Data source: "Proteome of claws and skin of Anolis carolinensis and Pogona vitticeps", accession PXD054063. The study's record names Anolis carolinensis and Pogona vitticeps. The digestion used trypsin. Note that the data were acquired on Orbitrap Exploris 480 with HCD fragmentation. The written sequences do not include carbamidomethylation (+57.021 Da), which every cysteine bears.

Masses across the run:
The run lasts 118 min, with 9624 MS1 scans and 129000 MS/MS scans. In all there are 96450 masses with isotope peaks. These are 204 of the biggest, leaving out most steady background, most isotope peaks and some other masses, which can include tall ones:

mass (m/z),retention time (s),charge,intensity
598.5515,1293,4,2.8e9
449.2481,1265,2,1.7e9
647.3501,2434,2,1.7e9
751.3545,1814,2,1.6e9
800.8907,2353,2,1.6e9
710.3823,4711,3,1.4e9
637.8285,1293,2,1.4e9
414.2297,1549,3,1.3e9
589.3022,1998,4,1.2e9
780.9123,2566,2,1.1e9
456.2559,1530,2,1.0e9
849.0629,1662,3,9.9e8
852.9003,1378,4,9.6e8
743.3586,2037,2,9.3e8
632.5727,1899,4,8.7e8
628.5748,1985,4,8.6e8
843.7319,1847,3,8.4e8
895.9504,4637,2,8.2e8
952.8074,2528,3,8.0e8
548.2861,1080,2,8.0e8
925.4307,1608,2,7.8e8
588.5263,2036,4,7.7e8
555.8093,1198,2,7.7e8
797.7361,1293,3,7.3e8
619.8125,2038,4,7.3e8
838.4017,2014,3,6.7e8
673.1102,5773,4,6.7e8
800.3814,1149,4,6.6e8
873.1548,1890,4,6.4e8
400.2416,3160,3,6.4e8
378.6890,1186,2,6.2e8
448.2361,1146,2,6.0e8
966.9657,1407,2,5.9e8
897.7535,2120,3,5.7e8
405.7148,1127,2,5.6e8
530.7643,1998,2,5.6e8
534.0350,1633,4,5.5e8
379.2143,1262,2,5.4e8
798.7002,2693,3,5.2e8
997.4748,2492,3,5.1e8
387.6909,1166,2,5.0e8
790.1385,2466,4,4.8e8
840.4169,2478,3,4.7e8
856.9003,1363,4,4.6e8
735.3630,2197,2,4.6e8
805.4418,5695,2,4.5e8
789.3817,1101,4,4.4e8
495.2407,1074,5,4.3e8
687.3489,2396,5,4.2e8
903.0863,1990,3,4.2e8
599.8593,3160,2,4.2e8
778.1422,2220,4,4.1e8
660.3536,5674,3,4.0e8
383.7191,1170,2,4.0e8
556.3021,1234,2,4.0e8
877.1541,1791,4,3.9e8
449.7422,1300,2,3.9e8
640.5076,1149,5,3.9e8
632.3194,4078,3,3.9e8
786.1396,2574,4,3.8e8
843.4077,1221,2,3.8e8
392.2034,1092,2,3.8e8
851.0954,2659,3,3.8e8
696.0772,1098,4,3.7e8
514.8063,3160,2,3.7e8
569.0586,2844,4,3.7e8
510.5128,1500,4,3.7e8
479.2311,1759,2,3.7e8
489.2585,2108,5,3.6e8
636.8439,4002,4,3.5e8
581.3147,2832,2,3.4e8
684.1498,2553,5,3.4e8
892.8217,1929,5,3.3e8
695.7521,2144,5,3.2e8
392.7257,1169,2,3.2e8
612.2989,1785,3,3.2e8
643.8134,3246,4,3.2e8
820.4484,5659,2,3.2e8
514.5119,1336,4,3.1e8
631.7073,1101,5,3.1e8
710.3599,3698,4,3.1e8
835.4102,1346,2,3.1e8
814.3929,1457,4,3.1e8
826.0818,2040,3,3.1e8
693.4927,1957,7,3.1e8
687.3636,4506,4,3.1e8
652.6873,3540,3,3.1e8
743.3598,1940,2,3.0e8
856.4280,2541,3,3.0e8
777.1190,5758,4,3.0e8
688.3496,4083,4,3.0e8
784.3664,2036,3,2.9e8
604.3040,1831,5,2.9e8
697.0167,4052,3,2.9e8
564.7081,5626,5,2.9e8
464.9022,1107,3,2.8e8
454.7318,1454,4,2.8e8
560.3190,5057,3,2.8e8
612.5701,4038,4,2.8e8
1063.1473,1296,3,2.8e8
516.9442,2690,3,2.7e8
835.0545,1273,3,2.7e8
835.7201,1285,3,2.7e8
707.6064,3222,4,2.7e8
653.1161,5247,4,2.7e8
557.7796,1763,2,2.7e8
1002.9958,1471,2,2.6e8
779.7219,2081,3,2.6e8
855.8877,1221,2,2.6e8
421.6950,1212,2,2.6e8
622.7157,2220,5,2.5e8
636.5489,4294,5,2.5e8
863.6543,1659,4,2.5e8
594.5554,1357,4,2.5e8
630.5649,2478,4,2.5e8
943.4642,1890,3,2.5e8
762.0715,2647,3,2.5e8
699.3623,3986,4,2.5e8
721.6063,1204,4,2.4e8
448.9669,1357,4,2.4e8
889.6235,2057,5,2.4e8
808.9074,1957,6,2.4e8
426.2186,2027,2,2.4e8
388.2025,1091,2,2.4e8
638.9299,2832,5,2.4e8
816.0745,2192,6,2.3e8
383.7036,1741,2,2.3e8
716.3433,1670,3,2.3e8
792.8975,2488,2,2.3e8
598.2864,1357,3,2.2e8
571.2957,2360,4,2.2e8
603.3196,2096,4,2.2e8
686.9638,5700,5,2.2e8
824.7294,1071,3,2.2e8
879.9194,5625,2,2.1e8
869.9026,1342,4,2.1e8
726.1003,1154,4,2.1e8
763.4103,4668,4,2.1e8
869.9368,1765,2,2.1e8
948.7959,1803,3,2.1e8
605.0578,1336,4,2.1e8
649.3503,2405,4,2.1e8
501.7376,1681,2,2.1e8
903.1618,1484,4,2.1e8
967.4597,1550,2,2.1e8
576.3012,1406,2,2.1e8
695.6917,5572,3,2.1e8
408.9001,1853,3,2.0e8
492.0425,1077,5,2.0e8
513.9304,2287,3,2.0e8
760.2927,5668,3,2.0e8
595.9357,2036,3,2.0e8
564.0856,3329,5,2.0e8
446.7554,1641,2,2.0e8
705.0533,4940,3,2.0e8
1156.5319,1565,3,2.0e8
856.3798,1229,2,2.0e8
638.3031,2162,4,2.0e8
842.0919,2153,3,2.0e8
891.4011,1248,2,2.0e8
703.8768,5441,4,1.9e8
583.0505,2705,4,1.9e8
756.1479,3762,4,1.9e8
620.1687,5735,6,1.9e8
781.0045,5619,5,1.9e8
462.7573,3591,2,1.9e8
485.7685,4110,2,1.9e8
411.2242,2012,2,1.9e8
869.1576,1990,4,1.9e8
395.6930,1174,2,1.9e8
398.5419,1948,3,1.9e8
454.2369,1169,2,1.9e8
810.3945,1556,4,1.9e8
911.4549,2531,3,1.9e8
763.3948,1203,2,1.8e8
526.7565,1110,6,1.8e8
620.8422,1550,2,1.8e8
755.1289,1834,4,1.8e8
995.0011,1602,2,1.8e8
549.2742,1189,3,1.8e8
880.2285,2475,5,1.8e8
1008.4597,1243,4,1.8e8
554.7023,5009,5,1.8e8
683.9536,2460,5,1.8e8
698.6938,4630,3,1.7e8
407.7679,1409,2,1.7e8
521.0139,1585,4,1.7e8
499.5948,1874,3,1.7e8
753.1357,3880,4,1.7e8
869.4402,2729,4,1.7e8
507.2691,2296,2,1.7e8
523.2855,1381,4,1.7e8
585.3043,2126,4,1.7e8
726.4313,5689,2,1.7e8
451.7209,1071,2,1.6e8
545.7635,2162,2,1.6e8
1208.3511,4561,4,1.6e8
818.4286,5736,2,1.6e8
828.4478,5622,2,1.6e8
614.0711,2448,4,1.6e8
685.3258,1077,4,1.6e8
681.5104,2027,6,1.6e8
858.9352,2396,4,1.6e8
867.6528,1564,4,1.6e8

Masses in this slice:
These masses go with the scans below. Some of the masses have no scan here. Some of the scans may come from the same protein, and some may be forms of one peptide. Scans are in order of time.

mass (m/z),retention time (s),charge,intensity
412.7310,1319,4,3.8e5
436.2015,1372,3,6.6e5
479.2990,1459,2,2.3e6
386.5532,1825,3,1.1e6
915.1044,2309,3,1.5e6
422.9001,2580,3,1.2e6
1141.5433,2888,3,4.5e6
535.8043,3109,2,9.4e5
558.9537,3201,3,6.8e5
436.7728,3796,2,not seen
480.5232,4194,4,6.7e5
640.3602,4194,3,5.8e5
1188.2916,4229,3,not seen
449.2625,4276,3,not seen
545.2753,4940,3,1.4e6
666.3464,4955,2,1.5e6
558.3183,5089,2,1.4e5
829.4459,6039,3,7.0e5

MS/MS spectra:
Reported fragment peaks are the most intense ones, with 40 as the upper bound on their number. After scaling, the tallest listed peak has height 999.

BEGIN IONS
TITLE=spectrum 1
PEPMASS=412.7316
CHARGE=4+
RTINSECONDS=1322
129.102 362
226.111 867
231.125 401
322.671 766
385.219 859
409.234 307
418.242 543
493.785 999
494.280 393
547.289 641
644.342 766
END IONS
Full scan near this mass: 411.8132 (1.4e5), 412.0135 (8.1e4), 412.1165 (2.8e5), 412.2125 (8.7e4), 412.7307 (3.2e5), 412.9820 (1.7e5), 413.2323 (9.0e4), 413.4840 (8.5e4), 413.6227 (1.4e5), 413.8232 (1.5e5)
Fragment ions: 418.242 (y4), 547.289 (y5 +E), 644.342 (y6 +P), 322.671 (y6^2), 385.219 (b3 +RVE), 493.785 (b9-18^2), 494.280 (b9-17^2)
Peptide candidates:
1) RVELSGPKHPEGVSR: 90%

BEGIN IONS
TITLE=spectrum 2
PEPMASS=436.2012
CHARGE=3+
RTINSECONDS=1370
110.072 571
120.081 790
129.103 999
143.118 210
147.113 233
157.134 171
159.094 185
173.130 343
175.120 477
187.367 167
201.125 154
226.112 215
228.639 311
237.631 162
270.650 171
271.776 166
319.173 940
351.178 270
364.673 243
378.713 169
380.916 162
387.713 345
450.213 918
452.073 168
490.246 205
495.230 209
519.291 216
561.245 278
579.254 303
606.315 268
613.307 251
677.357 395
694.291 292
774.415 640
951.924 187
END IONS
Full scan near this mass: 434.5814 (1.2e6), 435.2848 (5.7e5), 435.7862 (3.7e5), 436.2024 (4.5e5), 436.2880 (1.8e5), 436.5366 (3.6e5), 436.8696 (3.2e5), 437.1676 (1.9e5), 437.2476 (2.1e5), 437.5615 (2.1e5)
Fragment ions: 175.120 (y1 +R), 319.173 (y3 +SG), 450.213 (y4 +M), 579.254 (y5 +E), 694.291 (y6 +D), 613.307 (b5), 364.673 (b6^2 +D), 561.245 (y5-18), 110.072 (immonium H), 120.081 (immonium F)
Peptide candidates:
1) HKAFEDEMSGR: 85%

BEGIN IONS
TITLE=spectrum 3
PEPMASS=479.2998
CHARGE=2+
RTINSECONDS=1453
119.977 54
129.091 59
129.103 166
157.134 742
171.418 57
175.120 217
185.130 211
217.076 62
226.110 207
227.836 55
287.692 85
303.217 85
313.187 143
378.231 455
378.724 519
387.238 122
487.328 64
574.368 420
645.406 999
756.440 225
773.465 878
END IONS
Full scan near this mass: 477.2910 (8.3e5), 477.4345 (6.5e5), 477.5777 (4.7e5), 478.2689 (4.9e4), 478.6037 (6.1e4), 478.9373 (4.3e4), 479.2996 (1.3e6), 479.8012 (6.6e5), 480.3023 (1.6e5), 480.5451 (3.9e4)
Fragment ions: 175.120 (y1 +R), 645.406 (y5), 773.465 (y6 +Q), 387.238 (y6^2), 185.130 (b2 +AL), 313.187 (b3 +Q), 756.440 (y6-17), 378.231 (y6-18^2), 378.724 (y6-17^2), 157.134 (a2)
Peptide candidates:
1) ALQKTLQR: 60%

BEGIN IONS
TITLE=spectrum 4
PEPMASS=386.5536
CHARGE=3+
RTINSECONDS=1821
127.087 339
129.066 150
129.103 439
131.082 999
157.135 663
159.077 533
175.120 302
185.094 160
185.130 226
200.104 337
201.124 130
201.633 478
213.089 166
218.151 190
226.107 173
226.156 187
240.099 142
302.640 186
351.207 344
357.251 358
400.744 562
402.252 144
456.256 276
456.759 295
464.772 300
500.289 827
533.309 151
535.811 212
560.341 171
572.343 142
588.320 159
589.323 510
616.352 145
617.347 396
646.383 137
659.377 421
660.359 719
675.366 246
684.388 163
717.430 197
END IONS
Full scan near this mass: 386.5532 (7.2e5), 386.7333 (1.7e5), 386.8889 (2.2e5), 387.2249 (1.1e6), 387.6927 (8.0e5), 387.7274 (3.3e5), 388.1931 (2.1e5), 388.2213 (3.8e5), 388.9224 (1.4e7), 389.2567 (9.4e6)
Fragment ions: 175.120 (y1 +R), 201.633 (y3^2 +AR), 588.320 (y5 +AD), 351.207 (y6^2 +I), 400.744 (y7^2 +V), 464.772 (y8^2 +Q), 500.289 (y9^2 +A), 535.811 (y10^2 +A), 159.077 (b2 +SA), 684.388 (y6-17), 456.256 (y8-17^2), 131.082 (a2), 157.135 (IA-28 internal), 185.130 (IA internal), 200.104 (AQ internal), 456.759 (y8-17^2 M+1)
Peptide candidates:
1) SAAQVIADARR: 99%

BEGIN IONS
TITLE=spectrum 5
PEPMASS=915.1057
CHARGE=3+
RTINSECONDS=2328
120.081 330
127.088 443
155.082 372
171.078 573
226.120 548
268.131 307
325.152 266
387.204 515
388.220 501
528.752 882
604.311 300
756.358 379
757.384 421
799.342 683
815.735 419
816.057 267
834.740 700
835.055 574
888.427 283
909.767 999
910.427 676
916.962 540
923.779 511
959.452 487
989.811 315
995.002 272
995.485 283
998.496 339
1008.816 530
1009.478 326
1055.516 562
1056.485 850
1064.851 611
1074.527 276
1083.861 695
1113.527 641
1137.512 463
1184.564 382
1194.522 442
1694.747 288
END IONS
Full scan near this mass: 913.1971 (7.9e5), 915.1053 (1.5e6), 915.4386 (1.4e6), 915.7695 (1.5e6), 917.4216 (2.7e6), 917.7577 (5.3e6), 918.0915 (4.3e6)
Fragment ions: nothing assigned
Peptide candidates: not identified

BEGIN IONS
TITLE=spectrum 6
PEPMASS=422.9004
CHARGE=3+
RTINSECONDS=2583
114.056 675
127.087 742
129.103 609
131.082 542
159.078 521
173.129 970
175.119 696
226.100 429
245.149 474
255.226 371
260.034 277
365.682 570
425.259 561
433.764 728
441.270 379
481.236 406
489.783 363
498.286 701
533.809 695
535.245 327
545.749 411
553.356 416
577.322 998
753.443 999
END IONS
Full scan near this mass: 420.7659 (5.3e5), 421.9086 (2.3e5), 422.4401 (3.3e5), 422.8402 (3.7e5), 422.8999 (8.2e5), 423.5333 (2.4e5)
Fragment ions: 175.119 (y1 +R), 425.259 (y3 +LH), 553.356 (y4 +K), 753.443 (y6 +AE), 433.764 (y7^2 +L), 498.286 (y8^2 +E), 533.809 (y9^2 +A), 577.322 (y10^2 +S), 114.056 (b1 +[+42.0106]-A), 131.082 (SA-28 internal), 159.078 (SA internal)
Peptide candidates:
1) [+42.0106]-ASAELAEKLHR: 99%

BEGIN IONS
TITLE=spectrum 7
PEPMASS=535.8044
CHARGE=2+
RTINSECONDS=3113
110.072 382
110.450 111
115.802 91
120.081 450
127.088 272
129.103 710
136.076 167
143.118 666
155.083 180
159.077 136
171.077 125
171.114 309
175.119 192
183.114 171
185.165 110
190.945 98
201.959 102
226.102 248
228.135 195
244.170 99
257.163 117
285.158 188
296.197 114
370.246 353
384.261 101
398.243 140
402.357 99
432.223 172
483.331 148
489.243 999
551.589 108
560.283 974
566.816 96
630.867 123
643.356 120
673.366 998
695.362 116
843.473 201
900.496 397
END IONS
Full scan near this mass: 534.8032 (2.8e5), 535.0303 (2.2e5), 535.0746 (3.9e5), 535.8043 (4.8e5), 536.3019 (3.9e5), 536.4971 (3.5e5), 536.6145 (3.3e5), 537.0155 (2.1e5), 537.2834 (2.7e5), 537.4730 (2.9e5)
Fragment ions: 432.223 (y6), 489.243 (y7 +G), 560.283 (y8 +A), 673.366 (y9 +L), 843.473 (y11 +GL), 900.496 (y12 +G), 171.114 (b2 +GL), 228.135 (b3 +G), 285.158 (b4 +G), 398.243 (b5 +L), 129.103 (y1-18), 143.118 (a2), 257.163 (a4), 370.246 (a5)
Peptide candidates:
1) GLGGLLAGGGGGGK: 99%

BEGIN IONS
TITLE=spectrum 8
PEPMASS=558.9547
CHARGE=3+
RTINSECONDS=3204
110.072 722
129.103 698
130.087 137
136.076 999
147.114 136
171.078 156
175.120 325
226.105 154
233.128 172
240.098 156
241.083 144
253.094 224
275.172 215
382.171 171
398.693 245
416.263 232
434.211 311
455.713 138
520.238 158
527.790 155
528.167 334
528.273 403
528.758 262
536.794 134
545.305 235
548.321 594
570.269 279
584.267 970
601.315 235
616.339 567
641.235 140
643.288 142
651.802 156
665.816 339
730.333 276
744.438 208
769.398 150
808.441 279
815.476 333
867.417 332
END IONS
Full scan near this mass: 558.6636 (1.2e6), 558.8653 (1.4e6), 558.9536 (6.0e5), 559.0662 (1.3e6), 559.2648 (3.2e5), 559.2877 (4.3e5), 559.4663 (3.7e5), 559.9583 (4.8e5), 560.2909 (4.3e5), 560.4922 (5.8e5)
Fragment ions: 175.120 (y1 +R), 548.321 (y4 +PYL), 808.441 (y6 +PY), 769.398 (y12^2), 398.693 (b6^2), 867.417 (b7 +A), 434.211 (b7^2), 110.072 (immonium H), 136.076 (immonium Y)
Peptide candidates:
1) HERPEFAPYPYLR: 90%
Probably co-isolated: HDCDLLREQYEEEQEAKAELQR [z=5] - 253.094 (b2), 416.263 (y3), 545.305 (y4), 641.235 (b5), 744.438 (y6), 815.476 (y7)

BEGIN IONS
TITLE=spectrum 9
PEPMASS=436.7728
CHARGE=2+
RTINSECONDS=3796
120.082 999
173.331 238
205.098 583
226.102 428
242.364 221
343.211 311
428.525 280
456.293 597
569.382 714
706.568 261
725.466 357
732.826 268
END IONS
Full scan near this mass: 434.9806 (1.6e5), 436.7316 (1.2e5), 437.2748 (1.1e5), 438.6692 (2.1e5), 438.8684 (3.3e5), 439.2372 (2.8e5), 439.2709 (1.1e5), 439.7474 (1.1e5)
Fragment ions: 343.211 (y3 +PAR), 456.293 (y4 +L), 569.382 (y5 +I), 725.466 (y7 +GV), 205.098 (b2 +FG), 120.082 (immonium F)
Peptide candidates:
1) FGVILPAR: 99%

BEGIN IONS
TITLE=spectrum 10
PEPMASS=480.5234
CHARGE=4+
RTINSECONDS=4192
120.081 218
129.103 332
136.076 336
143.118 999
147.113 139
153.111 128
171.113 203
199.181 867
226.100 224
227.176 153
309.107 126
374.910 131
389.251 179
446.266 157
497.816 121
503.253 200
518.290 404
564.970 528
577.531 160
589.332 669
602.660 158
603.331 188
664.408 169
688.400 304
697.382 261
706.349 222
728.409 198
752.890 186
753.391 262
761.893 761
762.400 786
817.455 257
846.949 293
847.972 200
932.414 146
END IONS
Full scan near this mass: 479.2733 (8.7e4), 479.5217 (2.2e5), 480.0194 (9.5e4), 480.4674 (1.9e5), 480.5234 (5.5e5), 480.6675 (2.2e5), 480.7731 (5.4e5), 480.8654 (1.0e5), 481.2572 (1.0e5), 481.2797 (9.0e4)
Fragment ions: 389.251 (y3 +LTR), 518.290 (y4 +E), 589.332 (y5 +A), 688.400 (y6 +V), 697.382 (y11^2), 761.893 (y12^2 +E), 846.949 (y14^2 +GI), 564.970 (y14^3), 602.660 (y15^3 +L), 227.176 (b2 +LL), 752.890 (y12-18^2), 753.391 (y12-17^2), 199.181 (a2), 143.118 (LG-28 internal), 171.113 (LG internal), 136.076 (immonium Y), 762.400 (y12^2 M+1)
Peptide candidates:
1) LLGIEERYKEVAELTR: 99%

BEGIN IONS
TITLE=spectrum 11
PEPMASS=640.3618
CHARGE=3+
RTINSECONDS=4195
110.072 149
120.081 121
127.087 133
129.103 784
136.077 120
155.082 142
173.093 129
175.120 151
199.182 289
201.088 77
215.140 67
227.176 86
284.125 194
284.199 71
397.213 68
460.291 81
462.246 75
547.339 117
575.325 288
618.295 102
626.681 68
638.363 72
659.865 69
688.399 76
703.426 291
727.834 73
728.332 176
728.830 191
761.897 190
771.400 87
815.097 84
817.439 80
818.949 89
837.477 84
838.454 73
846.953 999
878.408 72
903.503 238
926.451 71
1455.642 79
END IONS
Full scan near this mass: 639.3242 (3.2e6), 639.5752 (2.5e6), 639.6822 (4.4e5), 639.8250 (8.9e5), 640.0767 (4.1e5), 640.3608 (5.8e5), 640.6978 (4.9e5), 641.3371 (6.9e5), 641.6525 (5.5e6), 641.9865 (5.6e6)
Same neutral mass as scan 10, at another charge and at about the same time. Recurring here: scan 10's b2, y6, y12^2 and y14^2.
Fragment ions: 175.120 (y1 +R), 688.399 (y6), 817.439 (y7 +E), 761.897 (y12^2), 846.953 (y14^2 +GI), 903.503 (y15^2 +L), 227.176 (b2 +LL), 284.199 (b3 +G), 199.182 (a2), 136.077 (immonium Y)
Peptide candidates:
1) LLGIEERYKEVAELTR: 90%

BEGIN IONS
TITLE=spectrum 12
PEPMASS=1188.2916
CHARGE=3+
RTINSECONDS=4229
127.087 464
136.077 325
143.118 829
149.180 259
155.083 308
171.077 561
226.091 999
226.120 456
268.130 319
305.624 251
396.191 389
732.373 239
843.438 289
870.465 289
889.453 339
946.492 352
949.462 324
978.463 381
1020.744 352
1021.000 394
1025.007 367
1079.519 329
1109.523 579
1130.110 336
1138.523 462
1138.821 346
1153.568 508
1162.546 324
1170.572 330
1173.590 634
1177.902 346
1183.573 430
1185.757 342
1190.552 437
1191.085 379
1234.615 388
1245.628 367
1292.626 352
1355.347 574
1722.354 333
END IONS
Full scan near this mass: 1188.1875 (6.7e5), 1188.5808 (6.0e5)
Fragment ions: nothing assigned
Peptide candidates: no peptide assigned

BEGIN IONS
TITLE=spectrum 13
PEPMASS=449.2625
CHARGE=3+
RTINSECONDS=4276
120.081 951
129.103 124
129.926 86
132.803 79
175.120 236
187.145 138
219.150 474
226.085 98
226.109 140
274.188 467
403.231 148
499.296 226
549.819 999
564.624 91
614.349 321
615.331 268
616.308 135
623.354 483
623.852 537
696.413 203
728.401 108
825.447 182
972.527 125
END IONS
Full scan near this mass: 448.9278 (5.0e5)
Fragment ions: 175.120 (y1 +R), 274.188 (y2 +V), 403.231 (y3 +E), 728.401 (y6 +IPD), 499.296 (y8^2 +LR), 549.819 (y9^2 +T), 623.354 (y10^2 +F), 614.349 (y10-18^2), 219.150 (a2), 120.081 (immonium F), 623.852 (y10^2 M+1)
Peptide candidates:
1) VFTLRIPDEVR via the M+1 peak: 99%

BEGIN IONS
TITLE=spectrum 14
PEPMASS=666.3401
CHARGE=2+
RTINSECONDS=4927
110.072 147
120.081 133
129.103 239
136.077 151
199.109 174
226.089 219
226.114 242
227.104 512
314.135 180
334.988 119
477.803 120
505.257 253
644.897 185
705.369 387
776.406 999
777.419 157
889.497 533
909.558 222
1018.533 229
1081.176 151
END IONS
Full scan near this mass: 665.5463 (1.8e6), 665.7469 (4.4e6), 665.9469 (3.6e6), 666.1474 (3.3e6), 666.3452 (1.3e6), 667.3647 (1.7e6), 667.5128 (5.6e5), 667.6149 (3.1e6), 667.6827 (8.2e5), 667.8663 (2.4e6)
Fragment ions: 505.257 (y4), 705.369 (y6 +SI), 776.406 (y7 +A), 889.497 (y8 +I), 1018.533 (y9 +E), 314.135 (b3 +[+42.0106]-SSP), 199.109 (PE-28 internal), 227.104 (PE internal)
Peptide candidates:
1) [+42.0106]-SSPEIASISWGR: 45%
2) [+42.0106]-SSPEIASLSWGR: 45%
These differ only by I and L, which have the same mass.

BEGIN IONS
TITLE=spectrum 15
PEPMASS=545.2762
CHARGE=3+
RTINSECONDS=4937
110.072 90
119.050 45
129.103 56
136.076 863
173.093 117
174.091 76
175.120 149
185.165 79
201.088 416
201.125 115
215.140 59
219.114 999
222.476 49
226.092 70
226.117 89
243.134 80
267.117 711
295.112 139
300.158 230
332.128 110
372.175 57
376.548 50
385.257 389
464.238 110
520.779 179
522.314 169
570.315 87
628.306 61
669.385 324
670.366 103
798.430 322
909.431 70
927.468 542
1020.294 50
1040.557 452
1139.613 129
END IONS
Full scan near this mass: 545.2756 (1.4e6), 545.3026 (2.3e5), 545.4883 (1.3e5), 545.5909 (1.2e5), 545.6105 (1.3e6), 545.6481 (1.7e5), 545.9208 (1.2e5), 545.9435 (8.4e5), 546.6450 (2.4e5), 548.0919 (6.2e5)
Fragment ions: 175.120 (y1 +R), 385.257 (y3 +PI), 522.314 (y4 +H), 669.385 (y5 +F), 798.430 (y6 +E), 927.468 (y7 +E), 464.238 (y7^2), 1040.557 (y8 +L), 520.779 (y8^2), 1139.613 (y9 +V), 570.315 (y9^2), 670.366 (y11^2 +AE), 295.112 (b2 +YM), 267.117 (a2), 173.093 (AE-28 internal), 201.088 (AE internal), 215.140 (LE-28 internal), 243.134 (LE internal), 300.158 (AEV internal), 332.128 (MAE internal), 372.175 (LEE internal), 110.072 (immonium H), 136.076 (immonium Y)
Peptide candidates:
1) YMAEVLEEFHPIR: 99%

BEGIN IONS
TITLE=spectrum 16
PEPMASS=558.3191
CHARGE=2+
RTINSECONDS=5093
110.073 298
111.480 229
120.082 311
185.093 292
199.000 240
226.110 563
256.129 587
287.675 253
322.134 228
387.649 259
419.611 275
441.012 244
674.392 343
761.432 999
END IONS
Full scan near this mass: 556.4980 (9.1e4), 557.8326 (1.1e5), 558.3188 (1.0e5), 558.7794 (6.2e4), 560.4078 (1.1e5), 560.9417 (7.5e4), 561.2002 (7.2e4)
Fragment ions: 674.392 (y6), 761.432 (y7 +S), 185.093 (b2 +[+42.0106]-AA), 256.129 (b3 +A), 120.082 (immonium F)
Peptide candidates:
1) [+42.0106]-AAAVSVFPGVR: 90%

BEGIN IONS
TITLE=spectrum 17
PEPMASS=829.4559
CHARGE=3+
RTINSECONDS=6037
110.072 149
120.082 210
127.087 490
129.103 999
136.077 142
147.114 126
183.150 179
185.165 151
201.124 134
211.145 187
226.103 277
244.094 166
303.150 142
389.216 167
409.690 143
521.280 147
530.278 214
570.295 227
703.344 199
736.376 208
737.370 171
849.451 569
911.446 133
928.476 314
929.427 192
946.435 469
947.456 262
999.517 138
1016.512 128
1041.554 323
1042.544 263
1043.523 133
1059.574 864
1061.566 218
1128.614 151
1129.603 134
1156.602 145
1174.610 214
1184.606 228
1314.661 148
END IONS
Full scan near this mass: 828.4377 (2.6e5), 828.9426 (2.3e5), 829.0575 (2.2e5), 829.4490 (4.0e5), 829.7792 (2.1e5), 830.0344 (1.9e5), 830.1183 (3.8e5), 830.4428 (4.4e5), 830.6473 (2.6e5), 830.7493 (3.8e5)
Fragment ions: nothing assigned
Peptide candidates: none found

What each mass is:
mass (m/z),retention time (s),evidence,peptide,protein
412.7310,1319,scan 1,RVELSGPKHPEGVSR,SEPTIN9
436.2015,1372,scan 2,HKAFEDEMSGR,SPTBN1
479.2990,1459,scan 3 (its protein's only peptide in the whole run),ALQKTLQR (uncertain),"TSTD1, if the peptide is right (rests on one peptide)"
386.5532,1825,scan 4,SAAQVIADARR,DPYS
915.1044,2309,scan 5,no label,-
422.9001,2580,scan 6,[+42.0106]-ASAELAEKLHR,EFHD1
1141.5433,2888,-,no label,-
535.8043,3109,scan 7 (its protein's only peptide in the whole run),GLGGLLAGGGGGGK,CAPNS2 (rests on one peptide)
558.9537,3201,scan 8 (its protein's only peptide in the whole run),HERPEFAPYPYLR,COX6A1 (rests on one peptide)
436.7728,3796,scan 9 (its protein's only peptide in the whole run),FGVILPAR,EPM2A (rests on one peptide)
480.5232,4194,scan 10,LLGIEERYKEVAELTR,SPTBN1
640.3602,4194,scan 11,LLGIEERYKEVAELTR,SPTBN1
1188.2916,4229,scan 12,no label,-
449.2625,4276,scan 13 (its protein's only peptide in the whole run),VFTLRIPDEVR via the M+1 peak,NDUFC2 (rests on one peptide)
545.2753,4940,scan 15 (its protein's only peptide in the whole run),YMAEVLEEFHPIR,NDUFC2 (rests on one peptide)
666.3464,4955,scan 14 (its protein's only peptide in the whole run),[+42.0106]-SSPEIASISWGR (I or L uncertain),AAMDC (rests on one peptide)
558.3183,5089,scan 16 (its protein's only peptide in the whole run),[+42.0106]-AAAVSVFPGVR,CARM1 (rests on one peptide)
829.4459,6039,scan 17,no label,-

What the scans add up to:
- Scans 2, 10 and 11: 2 peptides of Spectrin beta chain (SPTBN1, A0ABM5FDW6). These scans cover residues 680-690 and 824-839 of its 2359 residues.
- Scans 13 and 15: 2 peptides of NADH dehydrogenase [ubiquinone] 1 subunit C2 (NDUFC2, A0A6J0V4Y8). These scans cover residues 2-12 and 101-113 of its 113 residues.